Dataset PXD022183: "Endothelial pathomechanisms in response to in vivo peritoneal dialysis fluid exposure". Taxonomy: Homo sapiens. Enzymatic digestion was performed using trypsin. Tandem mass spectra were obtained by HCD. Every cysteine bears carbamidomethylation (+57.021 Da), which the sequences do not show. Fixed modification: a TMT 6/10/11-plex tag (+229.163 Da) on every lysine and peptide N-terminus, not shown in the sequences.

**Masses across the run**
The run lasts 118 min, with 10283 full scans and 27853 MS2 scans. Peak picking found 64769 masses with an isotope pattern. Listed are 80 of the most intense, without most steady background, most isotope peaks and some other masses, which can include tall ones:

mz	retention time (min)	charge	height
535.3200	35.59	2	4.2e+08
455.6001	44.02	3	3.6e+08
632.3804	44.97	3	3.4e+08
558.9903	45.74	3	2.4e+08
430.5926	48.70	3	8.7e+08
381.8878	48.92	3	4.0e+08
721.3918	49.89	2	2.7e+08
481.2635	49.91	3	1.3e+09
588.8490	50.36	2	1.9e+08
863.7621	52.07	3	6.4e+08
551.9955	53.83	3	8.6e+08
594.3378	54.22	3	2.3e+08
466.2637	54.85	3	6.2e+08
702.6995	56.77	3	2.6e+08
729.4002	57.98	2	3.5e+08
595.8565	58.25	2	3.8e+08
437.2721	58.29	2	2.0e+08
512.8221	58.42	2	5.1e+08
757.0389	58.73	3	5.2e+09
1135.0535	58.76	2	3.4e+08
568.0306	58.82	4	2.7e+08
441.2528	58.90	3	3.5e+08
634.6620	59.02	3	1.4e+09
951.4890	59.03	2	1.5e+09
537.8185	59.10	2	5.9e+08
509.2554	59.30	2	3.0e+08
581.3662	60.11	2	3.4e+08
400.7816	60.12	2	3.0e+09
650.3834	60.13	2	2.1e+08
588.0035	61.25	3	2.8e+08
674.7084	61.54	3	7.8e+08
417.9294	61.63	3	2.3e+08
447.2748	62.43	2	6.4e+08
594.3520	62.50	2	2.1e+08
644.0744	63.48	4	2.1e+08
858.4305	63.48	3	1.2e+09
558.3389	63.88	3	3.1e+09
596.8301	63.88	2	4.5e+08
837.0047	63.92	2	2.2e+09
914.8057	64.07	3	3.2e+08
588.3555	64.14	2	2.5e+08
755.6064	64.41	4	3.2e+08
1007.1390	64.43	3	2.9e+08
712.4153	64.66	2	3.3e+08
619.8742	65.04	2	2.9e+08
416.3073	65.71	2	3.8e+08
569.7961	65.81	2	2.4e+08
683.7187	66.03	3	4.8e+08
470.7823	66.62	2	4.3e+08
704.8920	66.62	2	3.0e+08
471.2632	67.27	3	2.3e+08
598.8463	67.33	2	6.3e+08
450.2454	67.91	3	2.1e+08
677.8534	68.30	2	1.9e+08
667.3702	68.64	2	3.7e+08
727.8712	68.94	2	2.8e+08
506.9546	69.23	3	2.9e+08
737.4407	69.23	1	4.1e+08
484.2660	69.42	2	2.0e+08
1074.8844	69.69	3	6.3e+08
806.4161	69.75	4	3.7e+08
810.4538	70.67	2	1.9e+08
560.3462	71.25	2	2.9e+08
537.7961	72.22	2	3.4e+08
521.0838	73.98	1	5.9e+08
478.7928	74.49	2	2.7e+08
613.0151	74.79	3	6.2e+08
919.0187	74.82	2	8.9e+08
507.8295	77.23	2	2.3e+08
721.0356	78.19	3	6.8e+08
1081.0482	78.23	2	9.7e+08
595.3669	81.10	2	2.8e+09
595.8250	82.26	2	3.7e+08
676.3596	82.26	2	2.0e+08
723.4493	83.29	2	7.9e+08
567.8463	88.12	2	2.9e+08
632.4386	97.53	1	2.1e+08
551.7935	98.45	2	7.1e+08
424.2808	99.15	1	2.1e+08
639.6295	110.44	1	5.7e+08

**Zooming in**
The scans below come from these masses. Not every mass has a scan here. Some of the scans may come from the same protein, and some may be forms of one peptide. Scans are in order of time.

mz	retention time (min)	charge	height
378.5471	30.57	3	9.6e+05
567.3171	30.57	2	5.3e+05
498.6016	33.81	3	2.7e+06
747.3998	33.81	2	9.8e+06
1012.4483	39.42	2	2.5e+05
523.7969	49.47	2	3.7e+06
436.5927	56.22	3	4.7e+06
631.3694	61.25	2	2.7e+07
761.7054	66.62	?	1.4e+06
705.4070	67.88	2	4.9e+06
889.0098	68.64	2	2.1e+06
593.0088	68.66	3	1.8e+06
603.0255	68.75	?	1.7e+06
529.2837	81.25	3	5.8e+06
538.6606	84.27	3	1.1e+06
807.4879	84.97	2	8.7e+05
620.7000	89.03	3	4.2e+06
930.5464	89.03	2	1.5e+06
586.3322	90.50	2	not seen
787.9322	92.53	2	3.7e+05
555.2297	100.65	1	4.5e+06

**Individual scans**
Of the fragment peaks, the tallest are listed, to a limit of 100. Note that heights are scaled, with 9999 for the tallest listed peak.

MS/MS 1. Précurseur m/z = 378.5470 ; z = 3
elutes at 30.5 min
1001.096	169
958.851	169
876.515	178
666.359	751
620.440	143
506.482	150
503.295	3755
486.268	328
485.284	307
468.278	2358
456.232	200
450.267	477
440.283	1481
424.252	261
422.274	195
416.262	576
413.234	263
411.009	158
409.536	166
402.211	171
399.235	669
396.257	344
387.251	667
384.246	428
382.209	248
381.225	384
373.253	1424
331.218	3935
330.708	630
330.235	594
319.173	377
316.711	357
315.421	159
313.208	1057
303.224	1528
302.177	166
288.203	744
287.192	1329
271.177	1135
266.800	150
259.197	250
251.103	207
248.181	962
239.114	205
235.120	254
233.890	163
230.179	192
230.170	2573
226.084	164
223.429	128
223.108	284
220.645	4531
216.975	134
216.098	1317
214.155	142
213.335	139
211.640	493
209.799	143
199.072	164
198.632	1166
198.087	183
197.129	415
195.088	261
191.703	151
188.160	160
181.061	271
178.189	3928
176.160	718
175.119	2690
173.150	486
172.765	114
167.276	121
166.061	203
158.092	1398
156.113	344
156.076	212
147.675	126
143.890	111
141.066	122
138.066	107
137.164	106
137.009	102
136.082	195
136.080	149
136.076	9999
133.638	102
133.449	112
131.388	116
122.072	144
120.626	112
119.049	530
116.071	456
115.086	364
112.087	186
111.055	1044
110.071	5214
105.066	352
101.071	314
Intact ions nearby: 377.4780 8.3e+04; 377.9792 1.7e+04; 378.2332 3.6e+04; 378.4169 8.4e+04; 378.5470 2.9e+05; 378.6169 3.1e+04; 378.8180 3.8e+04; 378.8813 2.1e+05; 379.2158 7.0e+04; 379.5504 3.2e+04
Peptide: THYSQLR, almost certain, 99%
Protein: Perilipin-1 (PLIN1, O60240)
Peak annotations: 175.119 y1; 288.203 y2; 416.262 y3; 503.295 y4; 666.359 y5; 402.211 y6²⁺; 331.218 b1; 468.278 b2; 158.092 y1-NH3; 271.177 y2-NH3; 399.235 y3-NH3; 485.284 y4-H2O; 486.268 y4-NH3; 450.267 b2-H2O; 303.224 a1; 440.283 a2; 198.087 SQ-H2O internal; 216.098 SQ internal; 223.108 YS-CO internal; 251.103 YS internal; 101.071 immonium Q; 110.071 immonium H; 112.087 immonium R-NH3; 136.076 immonium Y; 230.170 intact tag

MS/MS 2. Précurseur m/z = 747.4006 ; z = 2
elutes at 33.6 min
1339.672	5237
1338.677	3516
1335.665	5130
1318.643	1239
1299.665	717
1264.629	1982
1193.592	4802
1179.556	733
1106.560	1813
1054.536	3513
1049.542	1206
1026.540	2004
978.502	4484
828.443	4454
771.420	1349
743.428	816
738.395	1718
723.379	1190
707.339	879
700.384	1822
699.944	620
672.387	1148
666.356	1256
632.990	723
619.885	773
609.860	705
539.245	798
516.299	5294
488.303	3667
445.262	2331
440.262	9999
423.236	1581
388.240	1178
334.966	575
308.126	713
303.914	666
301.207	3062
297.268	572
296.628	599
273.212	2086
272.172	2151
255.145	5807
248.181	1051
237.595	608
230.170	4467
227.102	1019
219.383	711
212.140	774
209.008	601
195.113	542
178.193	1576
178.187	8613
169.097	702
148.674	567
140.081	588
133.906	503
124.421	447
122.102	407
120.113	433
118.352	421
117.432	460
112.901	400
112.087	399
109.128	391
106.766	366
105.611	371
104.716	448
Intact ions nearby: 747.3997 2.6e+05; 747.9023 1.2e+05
Peptide: ASGAPSAGPEPAPR, almost certain, 99%
Protein: Perilipin-1 (PLIN1, O60240)
Peak annotations: 272.172 y2; 440.262 y4; 666.356 y6; 723.379 y7; 978.502 y10; 1049.542 y11; 1106.560 y12; 1193.592 y13; 301.207 b1; 388.240 b2; 445.262 b3; 516.299 b4; 700.384 b6; 771.420 b7; 828.443 b8; 1054.536 b10; 255.145 y2-NH3; 423.236 y4-NH3; 273.212 a1; 488.303 a4; 672.387 a6; 743.428 a7; 1026.540 a10; 738.395 parent-H2O²⁺; 169.097 AP internal; 227.102 PE internal; 539.245 PSAGPE internal; 112.087 immonium R-NH3; 230.170 intact tag

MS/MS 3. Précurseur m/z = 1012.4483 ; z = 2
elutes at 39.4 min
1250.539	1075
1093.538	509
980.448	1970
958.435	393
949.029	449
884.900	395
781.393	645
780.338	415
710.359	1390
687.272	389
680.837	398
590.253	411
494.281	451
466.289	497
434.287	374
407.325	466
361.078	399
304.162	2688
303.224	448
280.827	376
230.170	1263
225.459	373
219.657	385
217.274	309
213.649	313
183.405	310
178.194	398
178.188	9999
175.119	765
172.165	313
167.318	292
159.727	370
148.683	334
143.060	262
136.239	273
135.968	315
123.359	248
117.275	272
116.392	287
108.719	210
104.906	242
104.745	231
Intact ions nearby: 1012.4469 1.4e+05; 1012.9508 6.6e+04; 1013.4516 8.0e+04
Peptide: TYTDAM(+15.99)QTYNGNDER, highly likely, 90%
Protein: Tetraspanin-7 (TSPAN7, P41732)
Peak annotations: 175.119 y1; 304.162 y2; 590.253 y5; 494.281 b2; 710.359 b4; 781.393 b5; 687.272 y6-NH3; 1250.539 y11-CH4SO; 1093.538 b8-CH4SO; 303.224 a1; 466.289 a2; 980.448 parent-CH4SO²⁺; 230.170 intact tag

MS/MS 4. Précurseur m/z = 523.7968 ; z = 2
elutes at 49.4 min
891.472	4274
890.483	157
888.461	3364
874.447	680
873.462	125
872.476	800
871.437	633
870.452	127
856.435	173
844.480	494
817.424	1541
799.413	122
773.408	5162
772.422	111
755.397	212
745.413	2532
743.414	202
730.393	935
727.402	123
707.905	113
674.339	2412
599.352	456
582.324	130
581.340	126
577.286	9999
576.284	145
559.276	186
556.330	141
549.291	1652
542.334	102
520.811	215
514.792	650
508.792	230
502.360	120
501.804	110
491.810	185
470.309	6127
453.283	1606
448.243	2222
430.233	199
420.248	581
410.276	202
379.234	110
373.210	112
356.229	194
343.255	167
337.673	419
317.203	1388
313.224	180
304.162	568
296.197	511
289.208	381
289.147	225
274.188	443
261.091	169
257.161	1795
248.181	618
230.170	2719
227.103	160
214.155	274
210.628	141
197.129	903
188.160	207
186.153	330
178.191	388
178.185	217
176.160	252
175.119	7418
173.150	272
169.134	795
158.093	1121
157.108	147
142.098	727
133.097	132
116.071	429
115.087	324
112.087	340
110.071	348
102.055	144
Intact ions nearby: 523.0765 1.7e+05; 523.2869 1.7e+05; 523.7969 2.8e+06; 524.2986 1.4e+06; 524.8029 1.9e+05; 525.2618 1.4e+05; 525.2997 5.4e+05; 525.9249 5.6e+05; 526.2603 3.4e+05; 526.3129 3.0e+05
Peptide: SMEPVVR, almost certain, 99%
Protein: Perilipin-1 (PLIN1, O60240)
Peak annotations: 175.119 y1; 274.188 y2; 470.309 y4; 599.352 y5; 730.393 y6; 317.203 b1; 448.243 b2; 577.286 b3; 674.339 b4; 773.408 b5; 872.476 b6; 157.108 y1-H2O; 158.093 y1-NH3; 257.161 y2-NH3; 356.229 y3-NH3; 453.283 y4-NH3; 581.340 y5-H2O; 582.324 y5-NH3; 430.233 b2-H2O; 559.276 b3-H2O; 755.397 b5-H2O; 289.208 a1; 420.248 a2; 549.291 a3; 745.413 a5; 844.480 a6; 514.792 parent-H2O²⁺; 169.134 PV-CO internal; 197.129 PV internal; 227.103 EP internal; 261.091 ME internal; 296.197 PVV internal; 102.055 immonium E; 112.087 immonium R-NH3; 230.170 intact tag

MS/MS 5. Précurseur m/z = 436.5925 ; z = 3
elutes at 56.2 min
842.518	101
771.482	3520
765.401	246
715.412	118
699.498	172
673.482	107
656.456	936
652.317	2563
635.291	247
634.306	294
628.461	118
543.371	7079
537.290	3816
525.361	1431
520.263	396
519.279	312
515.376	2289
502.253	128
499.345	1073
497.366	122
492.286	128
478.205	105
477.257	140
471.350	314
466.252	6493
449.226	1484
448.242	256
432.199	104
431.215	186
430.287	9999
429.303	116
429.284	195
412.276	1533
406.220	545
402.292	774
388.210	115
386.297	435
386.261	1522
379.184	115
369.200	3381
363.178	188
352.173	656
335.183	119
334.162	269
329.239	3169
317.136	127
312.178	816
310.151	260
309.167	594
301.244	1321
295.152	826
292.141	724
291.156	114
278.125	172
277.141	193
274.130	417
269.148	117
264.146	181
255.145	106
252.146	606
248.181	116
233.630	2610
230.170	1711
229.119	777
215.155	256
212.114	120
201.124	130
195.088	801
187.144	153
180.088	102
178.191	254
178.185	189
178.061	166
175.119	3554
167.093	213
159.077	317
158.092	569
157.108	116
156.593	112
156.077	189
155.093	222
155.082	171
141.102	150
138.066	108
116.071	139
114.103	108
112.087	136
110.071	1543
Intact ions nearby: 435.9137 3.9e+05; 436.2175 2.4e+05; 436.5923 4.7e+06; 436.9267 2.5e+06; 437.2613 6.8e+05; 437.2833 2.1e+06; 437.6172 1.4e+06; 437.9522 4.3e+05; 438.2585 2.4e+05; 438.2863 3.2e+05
Peptide: VTIIDAPGHR, almost certain, 99%
Protein: Elongation factor 1-alpha 1 (EEF1A1, P68104) (or a close relative)
Peak annotations: 175.119 y1; 312.178 y2; 156.593 y2²⁺; 369.200 y3; 466.252 y4; 233.630 y4²⁺; 537.290 y5; 269.148 y5²⁺; 652.317 y6; 765.401 y7; 329.239 b1; 430.287 b2; 543.371 b3; 656.456 b4; 771.482 b5; 842.518 b6; 157.108 y1-H2O; 158.092 y1-NH3; 295.152 y2-NH3; 352.173 y3-NH3; 448.242 y4-H2O; 449.226 y4-NH3; 520.263 y5-NH3; 634.306 y6-H2O; 635.291 y6-NH3; 412.276 b2-H2O; 525.361 b3-H2O; 301.244 a1; 402.292 a2; 515.376 a3; 628.461 a4; 155.082 PG internal; 167.093 GH-CO internal; 195.088 GH internal; 201.124 ID-CO internal; 229.119 ID internal; 292.141 PGH internal; 363.178 APGH internal; 110.071 immonium H; 112.087 immonium R-NH3; 230.170 intact tag

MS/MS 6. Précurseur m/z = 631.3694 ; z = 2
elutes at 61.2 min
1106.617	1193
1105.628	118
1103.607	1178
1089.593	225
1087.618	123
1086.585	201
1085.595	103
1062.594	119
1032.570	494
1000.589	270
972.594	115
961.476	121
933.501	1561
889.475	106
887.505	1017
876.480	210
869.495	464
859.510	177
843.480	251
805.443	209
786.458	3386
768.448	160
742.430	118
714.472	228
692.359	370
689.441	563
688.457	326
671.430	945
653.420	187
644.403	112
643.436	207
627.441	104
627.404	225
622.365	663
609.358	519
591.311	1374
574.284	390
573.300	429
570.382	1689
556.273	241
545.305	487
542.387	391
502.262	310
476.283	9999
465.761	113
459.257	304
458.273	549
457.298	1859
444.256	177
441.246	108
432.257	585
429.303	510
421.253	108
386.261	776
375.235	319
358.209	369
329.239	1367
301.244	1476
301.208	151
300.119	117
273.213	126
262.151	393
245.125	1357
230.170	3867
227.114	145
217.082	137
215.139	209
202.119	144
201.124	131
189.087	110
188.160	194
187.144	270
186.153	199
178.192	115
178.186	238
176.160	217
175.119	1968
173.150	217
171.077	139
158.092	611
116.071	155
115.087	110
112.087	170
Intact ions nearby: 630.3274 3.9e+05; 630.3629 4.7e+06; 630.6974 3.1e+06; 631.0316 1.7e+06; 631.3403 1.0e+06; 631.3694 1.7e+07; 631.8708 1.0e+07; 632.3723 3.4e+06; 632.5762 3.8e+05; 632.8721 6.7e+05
Peptide: VGALTN(+0.98)TLSR, almost certain, 99%
Protein: Perilipin-1 (PLIN1, O60240)
Peak annotations: 175.119 y1; 262.151 y2; 375.235 y3; 476.283 y4; 591.311 y5; 692.359 y6; 805.443 y7; 876.480 y8; 933.501 y9; 329.239 b1; 386.261 b2; 457.298 b3; 570.382 b4; 671.430 b5; 786.458 b6; 887.505 b7; 1000.589 b8; 1087.618 b9; 158.092 y1-NH3; 245.125 y2-NH3; 358.209 y3-NH3; 458.273 y4-H2O; 459.257 y4-NH3; 573.300 y5-H2O; 574.284 y5-NH3; 653.420 b5-H2O; 768.448 b6-H2O; 869.495 b7-H2O; 301.244 a1; 429.303 a3; 542.387 a4; 643.436 a5; 859.510 a7; 972.594 a8; 622.365 parent-H2O²⁺; 187.144 LT-CO internal; 189.087 TN(+0.98)-CO internal; 201.124 LS internal; 215.139 LT internal; 217.082 TN(+0.98) internal; 112.087 immonium R-NH3; 230.170 intact tag

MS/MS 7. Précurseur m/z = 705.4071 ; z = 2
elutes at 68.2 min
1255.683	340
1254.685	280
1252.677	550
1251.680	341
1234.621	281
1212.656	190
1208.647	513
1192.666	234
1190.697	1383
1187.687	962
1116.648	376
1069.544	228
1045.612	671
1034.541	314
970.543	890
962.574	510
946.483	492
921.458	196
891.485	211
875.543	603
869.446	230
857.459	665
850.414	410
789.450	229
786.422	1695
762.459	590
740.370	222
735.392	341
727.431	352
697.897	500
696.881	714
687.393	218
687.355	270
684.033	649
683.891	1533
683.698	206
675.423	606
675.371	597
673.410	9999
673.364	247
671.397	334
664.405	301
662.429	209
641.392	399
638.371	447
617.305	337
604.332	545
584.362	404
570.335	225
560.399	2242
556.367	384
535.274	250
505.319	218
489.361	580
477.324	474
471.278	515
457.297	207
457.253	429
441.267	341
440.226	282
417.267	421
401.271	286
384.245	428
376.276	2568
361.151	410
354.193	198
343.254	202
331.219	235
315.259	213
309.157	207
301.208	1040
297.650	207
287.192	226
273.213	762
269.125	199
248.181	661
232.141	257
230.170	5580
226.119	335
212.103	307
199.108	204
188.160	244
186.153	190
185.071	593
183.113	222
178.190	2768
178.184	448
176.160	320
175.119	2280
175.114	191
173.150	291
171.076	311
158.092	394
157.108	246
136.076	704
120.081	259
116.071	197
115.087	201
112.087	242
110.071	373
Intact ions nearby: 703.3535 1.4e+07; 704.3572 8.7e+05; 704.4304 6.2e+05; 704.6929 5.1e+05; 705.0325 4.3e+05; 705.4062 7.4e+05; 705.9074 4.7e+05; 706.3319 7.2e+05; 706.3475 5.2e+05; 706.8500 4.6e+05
Peptide: AM(+15.99)SLSDALK, almost certain, 99%
Protein: Perilipin-1 (PLIN1, O60240)
Peak annotations: 376.276 y1; 489.361 y2; 560.399 y3; 675.423 y4; 762.459 y5; 875.543 y6; 962.574 y7; 301.208 b1; 535.274 b3; 735.392 b5; 850.414 b6; 921.458 b7; 1034.541 b8; 1045.612 y8-CH4SO; 384.245 b2-CH4SO; 471.278 b3-CH4SO; 584.362 b4-CH4SO; 671.397 b5-CH4SO; 786.422 b6-CH4SO; 857.459 b7-CH4SO; 970.543 b8-CH4SO; 273.213 a1; 673.410 parent-CH4SO²⁺; 230.170 intact tag

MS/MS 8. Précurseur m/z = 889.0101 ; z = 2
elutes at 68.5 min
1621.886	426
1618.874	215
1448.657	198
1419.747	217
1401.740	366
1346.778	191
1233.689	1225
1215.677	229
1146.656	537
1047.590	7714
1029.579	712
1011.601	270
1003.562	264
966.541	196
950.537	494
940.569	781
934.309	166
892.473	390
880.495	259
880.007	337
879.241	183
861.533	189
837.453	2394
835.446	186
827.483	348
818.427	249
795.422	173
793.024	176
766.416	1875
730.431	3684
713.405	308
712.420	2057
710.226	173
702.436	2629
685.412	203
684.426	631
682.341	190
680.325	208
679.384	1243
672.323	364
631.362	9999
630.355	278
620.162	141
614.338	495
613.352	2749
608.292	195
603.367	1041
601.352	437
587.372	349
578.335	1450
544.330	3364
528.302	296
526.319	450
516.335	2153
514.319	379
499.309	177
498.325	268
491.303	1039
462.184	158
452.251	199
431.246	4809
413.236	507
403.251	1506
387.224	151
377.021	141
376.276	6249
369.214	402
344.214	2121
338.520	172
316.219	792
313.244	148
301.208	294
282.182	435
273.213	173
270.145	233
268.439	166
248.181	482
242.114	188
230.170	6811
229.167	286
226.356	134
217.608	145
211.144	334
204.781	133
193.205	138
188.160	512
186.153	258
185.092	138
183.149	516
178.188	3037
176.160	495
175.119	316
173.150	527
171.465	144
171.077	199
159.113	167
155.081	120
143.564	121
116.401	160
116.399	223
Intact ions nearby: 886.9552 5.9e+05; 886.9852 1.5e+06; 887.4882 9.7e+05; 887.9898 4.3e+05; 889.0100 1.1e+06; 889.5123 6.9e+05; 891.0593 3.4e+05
Peptide: NSISVPIASTSDK, almost certain, 99%
Protein: Perilipin-1 (PLIN1, O60240)
Peak annotations: 376.276 y1; 491.303 y2; 578.335 y3; 679.384 y4; 766.416 y5; 837.453 y6; 950.537 y7; 1047.590 y8; 1146.656 y9; 1233.689 y10; 1346.778 y11; 344.214 b1; 431.246 b2; 544.330 b3; 631.362 b4; 730.431 b5; 827.483 b6; 940.569 b7; 1011.601 b8; 1401.740 b12; 1029.579 y8-H2O; 1215.677 y10-H2O; 413.236 b2-H2O; 526.319 b3-H2O; 613.352 b4-H2O; 614.338 b4-NH3; 712.420 b5-H2O; 713.405 b5-NH3; 316.219 a1; 403.251 a2; 516.335 a3; 603.367 a4; 702.436 a5; 880.007 parent-H2O²⁺; 880.495 parent-NH3²⁺; 183.149 PI-CO internal; 211.144 PI internal; 282.182 PIA internal; 369.214 PIAS internal; 387.224 SISV internal; 230.170 intact tag

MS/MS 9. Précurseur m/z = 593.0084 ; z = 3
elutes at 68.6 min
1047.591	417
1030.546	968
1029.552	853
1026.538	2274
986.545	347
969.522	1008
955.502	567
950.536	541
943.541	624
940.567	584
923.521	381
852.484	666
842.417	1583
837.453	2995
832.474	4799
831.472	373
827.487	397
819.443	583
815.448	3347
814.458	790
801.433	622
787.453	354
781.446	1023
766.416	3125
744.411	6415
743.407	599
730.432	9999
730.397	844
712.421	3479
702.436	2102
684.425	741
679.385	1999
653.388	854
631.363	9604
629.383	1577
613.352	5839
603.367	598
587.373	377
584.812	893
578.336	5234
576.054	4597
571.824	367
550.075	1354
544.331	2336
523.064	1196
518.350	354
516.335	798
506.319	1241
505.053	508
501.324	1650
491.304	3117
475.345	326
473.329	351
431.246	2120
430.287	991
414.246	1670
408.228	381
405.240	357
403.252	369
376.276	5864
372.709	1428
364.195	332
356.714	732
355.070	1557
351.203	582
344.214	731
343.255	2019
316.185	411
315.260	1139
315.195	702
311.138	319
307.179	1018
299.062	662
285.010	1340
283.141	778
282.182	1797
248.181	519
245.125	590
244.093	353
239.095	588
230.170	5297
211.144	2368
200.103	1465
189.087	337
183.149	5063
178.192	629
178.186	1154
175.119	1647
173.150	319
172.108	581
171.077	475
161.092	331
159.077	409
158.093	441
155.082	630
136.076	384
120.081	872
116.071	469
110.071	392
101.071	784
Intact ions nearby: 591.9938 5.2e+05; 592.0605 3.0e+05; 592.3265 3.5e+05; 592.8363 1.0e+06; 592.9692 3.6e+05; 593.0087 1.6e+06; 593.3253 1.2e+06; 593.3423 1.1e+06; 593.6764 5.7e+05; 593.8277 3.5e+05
Same neutral mass as scan 8, at another charge and at about the same time. The peaks in common include that scan's y1, y2, y3, y4, y5, y6, y7 and y8.
Peptide: NSISVPIASTSDK, almost certain, 99%
Protein: Perilipin-1 (PLIN1, O60240)
Peak annotations: 376.276 y1; 491.304 y2; 578.336 y3; 679.385 y4; 766.416 y5; 837.453 y6; 950.536 y7; 1047.591 y8; 344.214 b1; 431.246 b2; 544.331 b3; 631.363 b4; 730.432 b5; 827.487 b6; 940.567 b7; 819.443 y6-H2O; 613.352 b4-H2O; 712.421 b5-H2O; 403.252 a2; 516.335 a3; 603.367 a4; 702.436 a5; 159.077 AS internal; 161.092 ST-CO internal; 171.077 ST-H2O internal; 183.149 PI-CO internal; 189.087 ST internal; 211.144 PI internal; 282.182 PIA internal; 230.170 intact tag

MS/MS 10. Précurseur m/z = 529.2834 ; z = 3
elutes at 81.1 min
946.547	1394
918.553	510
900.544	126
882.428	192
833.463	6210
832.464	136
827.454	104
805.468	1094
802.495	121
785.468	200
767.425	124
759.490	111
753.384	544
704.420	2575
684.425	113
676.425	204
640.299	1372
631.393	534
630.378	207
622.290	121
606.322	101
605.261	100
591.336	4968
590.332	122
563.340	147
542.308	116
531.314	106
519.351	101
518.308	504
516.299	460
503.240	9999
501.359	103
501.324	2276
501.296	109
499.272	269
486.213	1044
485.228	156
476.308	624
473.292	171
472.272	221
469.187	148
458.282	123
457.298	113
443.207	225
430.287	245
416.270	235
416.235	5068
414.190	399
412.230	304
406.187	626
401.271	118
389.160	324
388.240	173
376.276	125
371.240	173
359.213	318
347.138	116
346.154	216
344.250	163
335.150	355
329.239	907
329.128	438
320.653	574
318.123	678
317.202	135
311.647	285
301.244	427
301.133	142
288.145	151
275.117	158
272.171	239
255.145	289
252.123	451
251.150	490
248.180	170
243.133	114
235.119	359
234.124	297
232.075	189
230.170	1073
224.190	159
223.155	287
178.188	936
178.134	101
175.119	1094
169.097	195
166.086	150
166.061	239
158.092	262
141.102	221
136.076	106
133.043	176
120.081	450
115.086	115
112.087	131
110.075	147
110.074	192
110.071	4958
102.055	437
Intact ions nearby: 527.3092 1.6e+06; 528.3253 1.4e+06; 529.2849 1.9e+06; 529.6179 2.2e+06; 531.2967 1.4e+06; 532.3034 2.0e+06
Peptide: VFDLELHPACR, almost certain, 99%
Protein: Procollagen C-endopeptidase enhancer 1 (PCOLCE, Q15113)
Peak annotations: 175.119 y1; 335.150 y2; 406.187 y3; 503.240 y4; 252.123 y4²⁺; 640.299 y5; 320.653 y5²⁺; 753.384 y6; 882.428 y7; 329.239 b1; 476.308 b2; 591.336 b3; 704.420 b4; 833.463 b5; 946.547 b6; 542.308 b7²⁺; 158.092 y1-NH3; 318.123 y2-NH3; 389.160 y3-NH3; 485.228 y4-H2O; 486.213 y4-NH3; 301.244 a1; 563.340 a3; 676.425 a4; 805.468 a5; 918.553 a6; 141.102 PA-CO internal; 169.097 PA internal; 223.155 LH-CO internal; 232.075 AC internal; 235.119 HP internal; 243.133 LE internal; 251.150 LH internal; 329.128 PAC internal; 102.055 immonium E; 110.071 immonium H; 112.087 immonium R-NH3; 120.081 immonium F; 133.043 immonium C(cam); 230.170 intact tag

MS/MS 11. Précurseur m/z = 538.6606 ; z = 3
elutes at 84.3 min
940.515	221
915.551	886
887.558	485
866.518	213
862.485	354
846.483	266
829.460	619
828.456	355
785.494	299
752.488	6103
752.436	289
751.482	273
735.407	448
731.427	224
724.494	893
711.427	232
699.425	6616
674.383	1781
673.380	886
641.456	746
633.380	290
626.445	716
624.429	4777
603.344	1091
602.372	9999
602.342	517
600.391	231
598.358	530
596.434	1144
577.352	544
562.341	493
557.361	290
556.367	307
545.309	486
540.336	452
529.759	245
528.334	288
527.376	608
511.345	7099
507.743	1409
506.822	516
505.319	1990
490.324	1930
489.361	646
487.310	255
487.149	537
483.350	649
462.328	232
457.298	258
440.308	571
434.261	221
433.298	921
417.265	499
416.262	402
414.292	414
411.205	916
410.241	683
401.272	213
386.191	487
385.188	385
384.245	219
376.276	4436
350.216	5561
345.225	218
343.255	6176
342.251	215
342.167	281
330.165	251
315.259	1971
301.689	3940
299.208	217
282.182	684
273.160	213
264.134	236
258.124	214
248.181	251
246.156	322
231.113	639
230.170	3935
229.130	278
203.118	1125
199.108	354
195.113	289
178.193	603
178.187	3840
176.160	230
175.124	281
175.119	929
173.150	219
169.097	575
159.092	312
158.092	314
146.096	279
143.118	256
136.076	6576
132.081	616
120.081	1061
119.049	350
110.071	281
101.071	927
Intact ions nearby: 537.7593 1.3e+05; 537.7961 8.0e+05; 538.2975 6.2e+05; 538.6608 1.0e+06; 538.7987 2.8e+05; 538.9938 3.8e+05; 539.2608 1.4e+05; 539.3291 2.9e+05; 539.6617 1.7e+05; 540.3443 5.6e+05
Peptide: IPALQYPPEK, almost certain, 99%
Protein: Perilipin-1 (PLIN1, O60240)
Peak annotations: 376.276 y1; 505.319 y2; 602.372 y3; 301.689 y3²⁺; 699.425 y4; 350.216 y4²⁺; 862.485 y5; 343.255 b1; 440.308 b2; 511.345 b3; 624.429 b4; 752.488 b5; 915.551 b6; 487.310 y2-H2O; 315.259 a1; 483.350 a3; 596.434 a4; 724.494 a5; 887.558 a6; 169.097 PA internal; 195.113 PP internal; 282.182 PAL internal; 410.241 PALQ internal; 101.071 immonium Q; 136.076 immonium Y; 230.170 intact tag

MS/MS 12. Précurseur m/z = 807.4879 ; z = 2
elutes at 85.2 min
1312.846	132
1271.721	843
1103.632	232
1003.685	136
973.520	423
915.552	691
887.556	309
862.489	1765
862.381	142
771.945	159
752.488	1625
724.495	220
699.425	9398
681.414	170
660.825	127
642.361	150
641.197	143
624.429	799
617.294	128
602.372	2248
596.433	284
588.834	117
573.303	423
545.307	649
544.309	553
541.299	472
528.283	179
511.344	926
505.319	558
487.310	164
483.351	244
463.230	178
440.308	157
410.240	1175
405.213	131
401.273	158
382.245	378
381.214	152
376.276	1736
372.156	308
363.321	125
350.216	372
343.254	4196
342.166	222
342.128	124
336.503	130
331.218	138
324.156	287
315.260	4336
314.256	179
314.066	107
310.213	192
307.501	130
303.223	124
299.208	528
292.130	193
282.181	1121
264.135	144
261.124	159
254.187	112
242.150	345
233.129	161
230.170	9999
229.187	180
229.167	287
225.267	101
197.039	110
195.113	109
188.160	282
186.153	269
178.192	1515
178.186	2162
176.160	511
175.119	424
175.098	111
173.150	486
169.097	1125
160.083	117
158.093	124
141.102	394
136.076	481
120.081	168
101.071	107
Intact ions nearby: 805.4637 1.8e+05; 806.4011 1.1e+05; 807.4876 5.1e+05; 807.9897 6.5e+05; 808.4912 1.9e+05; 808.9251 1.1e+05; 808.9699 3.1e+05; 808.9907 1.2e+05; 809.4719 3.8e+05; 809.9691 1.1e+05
The same neutral mass as scan 11, in a different charge state. The peaks in common include that scan's b4, b5, b6, y1, y2, y3, y4 and y5.
Peptide: IPALQYPPEK, almost certain, 99%
Protein: Perilipin-1 (PLIN1, O60240)
Peak annotations: 376.276 y1; 505.319 y2; 602.372 y3; 699.425 y4; 862.489 y5; 1103.632 y7; 1271.721 y9; 343.254 b1; 440.308 b2; 511.344 b3; 624.429 b4; 752.488 b5; 915.552 b6; 487.310 y2-H2O; 681.414 y4-H2O; 973.520 y6-NH3; 315.260 a1; 483.351 a3; 596.433 a4; 724.495 a5; 887.556 a6; 141.102 PA-CO internal; 169.097 PA internal; 195.113 PP internal; 233.129 YP-CO internal; 242.150 LQ internal; 261.124 YP internal; 264.135 QY-CO internal; 282.181 PAL internal; 292.130 QY internal; 324.156 PPE internal; 405.213 LQY internal; 410.240 PALQ internal; 573.303 PALQY internal; 101.071 immonium Q; 136.076 immonium Y; 230.170 intact tag

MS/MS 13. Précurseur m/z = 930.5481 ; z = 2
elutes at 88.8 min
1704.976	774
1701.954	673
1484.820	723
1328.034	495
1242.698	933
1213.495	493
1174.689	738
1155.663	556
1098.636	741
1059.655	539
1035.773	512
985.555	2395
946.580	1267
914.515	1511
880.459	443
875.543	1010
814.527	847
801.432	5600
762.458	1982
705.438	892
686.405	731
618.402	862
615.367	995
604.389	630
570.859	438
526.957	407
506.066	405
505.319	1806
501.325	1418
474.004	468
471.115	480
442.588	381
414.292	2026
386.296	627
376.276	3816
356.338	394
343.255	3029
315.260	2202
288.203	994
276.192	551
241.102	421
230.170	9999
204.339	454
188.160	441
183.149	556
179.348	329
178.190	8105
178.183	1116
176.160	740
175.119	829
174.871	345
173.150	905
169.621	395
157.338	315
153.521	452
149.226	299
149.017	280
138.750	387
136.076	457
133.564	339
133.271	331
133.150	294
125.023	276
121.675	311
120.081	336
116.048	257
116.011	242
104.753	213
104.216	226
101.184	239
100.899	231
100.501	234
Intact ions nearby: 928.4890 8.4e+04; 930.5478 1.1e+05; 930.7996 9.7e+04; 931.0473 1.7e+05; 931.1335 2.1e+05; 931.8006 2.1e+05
Peptide: LASGGADLALGSIEK, almost certain, 99%
Protein: Perilipin-1 (PLIN1, O60240)
Peak annotations: 376.276 y1; 505.319 y2; 618.402 y3; 705.438 y4; 762.458 y5; 875.543 y6; 946.580 y7; 1059.655 y8; 1174.689 y9; 343.255 b1; 414.292 b2; 501.325 b3; 615.367 b5; 686.405 b6; 801.432 b7; 914.515 b8; 985.555 b9; 1098.636 b10; 1155.663 b11; 1242.698 b12; 1484.820 b14; 315.260 a1; 386.296 a2; 230.170 intact tag

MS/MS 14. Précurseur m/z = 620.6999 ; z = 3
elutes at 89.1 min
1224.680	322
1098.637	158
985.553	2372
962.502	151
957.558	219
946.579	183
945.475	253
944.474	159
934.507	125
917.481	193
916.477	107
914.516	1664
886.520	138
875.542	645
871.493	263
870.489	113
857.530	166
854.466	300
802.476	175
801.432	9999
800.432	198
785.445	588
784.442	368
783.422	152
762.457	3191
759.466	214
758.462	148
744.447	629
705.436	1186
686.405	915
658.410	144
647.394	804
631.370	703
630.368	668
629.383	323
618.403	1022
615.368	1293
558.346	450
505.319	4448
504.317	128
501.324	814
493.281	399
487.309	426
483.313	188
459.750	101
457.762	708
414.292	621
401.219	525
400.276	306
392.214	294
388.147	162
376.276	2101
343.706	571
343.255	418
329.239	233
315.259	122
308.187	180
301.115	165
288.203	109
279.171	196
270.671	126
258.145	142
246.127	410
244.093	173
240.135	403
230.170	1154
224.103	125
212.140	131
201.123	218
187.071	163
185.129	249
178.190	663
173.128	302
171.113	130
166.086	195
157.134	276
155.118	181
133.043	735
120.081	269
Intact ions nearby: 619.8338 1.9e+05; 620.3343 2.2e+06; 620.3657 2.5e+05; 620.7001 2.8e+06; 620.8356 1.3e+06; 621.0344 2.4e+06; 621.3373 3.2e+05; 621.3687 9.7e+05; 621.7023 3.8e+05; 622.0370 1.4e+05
Same neutral mass as scan 13, at another charge and at about the same time. Shared peaks include that scan's b10, y1, y2, y3, y4, y5, y6 and y7.
Peptide: LASGGADLALGSIEK, almost certain, 99%
Protein: Perilipin-1 (PLIN1, O60240)
Peak annotations: 376.276 y1; 505.319 y2; 618.403 y3; 705.436 y4; 762.457 y5; 875.542 y6; 946.579 y7; 343.255 b1; 414.292 b2; 501.324 b3; 558.346 b4; 615.368 b5; 686.405 b6; 801.432 b7; 914.516 b8; 985.553 b9; 1098.637 b10; 487.309 y2-H2O; 744.447 y5-H2O; 857.530 y6-H2O; 483.313 b3-H2O; 783.422 b7-H2O; 1224.680 b12-H2O; 315.259 a1; 658.410 a6; 886.520 a8; 957.558 a9; 157.134 LA-CO internal; 171.113 LG internal; 173.128 SI-CO internal; 185.129 LA internal; 187.071 AD internal; 201.123 SI internal; 240.135 LGS-H2O internal; 244.093 GAD internal; 258.145 LGS internal; 301.115 GGAD internal; 230.170 intact tag

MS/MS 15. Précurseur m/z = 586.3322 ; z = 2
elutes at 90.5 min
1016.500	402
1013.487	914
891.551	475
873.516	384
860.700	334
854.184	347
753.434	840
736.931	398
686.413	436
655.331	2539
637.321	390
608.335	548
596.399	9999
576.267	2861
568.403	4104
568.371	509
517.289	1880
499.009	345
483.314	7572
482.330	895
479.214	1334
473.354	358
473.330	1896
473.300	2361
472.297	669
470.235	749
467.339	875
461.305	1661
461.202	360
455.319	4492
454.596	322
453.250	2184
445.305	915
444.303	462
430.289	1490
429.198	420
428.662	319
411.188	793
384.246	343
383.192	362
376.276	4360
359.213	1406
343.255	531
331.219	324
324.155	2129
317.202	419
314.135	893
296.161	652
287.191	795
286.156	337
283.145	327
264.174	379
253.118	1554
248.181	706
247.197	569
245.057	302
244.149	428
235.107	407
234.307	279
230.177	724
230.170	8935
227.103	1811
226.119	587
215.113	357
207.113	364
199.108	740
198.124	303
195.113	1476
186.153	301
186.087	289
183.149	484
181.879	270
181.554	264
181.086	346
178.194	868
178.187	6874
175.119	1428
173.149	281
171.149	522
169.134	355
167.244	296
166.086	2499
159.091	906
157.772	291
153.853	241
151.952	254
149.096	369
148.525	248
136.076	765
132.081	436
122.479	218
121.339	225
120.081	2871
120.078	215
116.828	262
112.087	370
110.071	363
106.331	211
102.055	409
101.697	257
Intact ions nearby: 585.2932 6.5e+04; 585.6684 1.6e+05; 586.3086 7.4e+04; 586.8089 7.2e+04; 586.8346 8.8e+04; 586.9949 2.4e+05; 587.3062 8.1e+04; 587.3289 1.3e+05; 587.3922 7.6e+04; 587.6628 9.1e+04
Peptide: GPVLPPESF, almost certain, 99%
Protein: Procollagen C-endopeptidase enhancer 1 (PCOLCE, Q15113)
Peak annotations: 166.086 y1; 253.118 y2; 479.214 y4; 576.267 y5; 287.191 b1; 384.246 b2; 483.314 b3; 596.399 b4; 235.107 y2-H2O; 461.202 y4-H2O; 455.319 a3; 568.403 a4; 314.135 PES internal; 324.155 PPE internal; 411.188 PPES internal; 102.055 immonium E; 120.081 immonium F; 230.170 intact tag

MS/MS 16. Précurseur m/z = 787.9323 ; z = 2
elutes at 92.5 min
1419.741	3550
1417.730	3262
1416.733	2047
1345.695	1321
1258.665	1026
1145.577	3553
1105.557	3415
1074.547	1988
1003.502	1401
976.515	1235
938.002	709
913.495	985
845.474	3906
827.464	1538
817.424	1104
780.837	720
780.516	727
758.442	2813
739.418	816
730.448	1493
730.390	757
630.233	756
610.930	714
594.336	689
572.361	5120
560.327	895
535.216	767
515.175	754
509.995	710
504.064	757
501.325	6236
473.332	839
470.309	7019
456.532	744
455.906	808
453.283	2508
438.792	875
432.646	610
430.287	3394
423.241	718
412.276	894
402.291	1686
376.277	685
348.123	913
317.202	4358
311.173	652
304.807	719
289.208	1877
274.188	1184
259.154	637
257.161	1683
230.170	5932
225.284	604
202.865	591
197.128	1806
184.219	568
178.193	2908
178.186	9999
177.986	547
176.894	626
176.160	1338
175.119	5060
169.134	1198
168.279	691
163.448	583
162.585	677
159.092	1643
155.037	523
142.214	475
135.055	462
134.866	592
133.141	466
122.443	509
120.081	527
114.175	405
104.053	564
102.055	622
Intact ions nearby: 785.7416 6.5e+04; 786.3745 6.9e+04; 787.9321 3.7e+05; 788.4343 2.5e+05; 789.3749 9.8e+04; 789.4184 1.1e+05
Relative to scan 4, this peptide measures about 528.27 Da heavier. Shared peaks include scan 4's b1, y1, y2, y4 and y6. Moved by the same mass: that scan's b2 to 976.515 (b7 here), b3 to 1105.557 (b8 here).
Peptide: SLAAWSMEPVVR, almost certain, 99%
Protein: Perilipin-1 (PLIN1, O60240)
Peak annotations: 175.119 y1; 274.188 y2; 470.309 y4; 730.390 y6; 817.424 y7; 1003.502 y8; 1074.547 y9; 1145.577 y10; 1258.665 y11; 317.202 b1; 430.287 b2; 501.325 b3; 572.361 b4; 758.442 b5; 845.474 b6; 976.515 b7; 1105.557 b8; 257.161 y2-NH3; 453.283 y4-NH3; 412.276 b2-H2O; 827.464 b6-H2O; 289.208 a1; 402.291 a2; 473.332 a3; 730.448 a5; 169.134 PV-CO internal; 197.128 PV internal; 348.123 SME internal; 102.055 immonium E; 104.053 immonium M; 159.092 immonium W; 230.170 intact tag

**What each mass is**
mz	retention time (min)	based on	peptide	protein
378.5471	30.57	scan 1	THYSQLR	PLIN1
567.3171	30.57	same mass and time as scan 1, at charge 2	THYSQLR	PLIN1
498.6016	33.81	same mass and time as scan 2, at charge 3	ASGAPSAGPEPAPR	PLIN1
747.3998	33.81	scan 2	ASGAPSAGPEPAPR	PLIN1
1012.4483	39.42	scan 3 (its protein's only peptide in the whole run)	TYTDAM(+15.99)QTYNGNDER	TSPAN7 (rests on one peptide)
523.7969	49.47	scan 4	SMEPVVR	PLIN1
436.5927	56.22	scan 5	VTIIDAPGHR	EEF1A1 (or a close relative)
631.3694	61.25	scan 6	VGALTN(+0.98)TLSR	PLIN1
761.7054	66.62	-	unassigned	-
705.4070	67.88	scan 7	AM(+15.99)SLSDALK	PLIN1
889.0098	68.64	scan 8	NSISVPIASTSDK	PLIN1
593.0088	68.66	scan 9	NSISVPIASTSDK	PLIN1
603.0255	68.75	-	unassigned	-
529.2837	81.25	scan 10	VFDLELHPACR	PCOLCE
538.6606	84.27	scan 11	IPALQYPPEK	PLIN1
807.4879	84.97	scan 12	IPALQYPPEK	PLIN1
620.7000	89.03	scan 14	LASGGADLALGSIEK	PLIN1
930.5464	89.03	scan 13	LASGGADLALGSIEK	PLIN1
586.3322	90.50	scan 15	GPVLPPESF	PCOLCE
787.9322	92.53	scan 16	SLAAWSMEPVVR	PLIN1
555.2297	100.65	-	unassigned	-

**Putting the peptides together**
- Scans 1, 2, 4, 6, 7, 8, 9, 11, 12, 13, 14 and 16: 9 peptides of Perilipin-1 (PLIN1, O60240). These scans cover residues 67-78, 102-111, 129-141, 172-186, 222-231, 380-388, 435-448 and 513-519 of its 522 residues.
- Scans 10 and 15: 2 peptides of Procollagen C-endopeptidase enhancer 1 (PCOLCE, Q15113). These scans cover residues 81-91 and 409-417 of its 449 residues.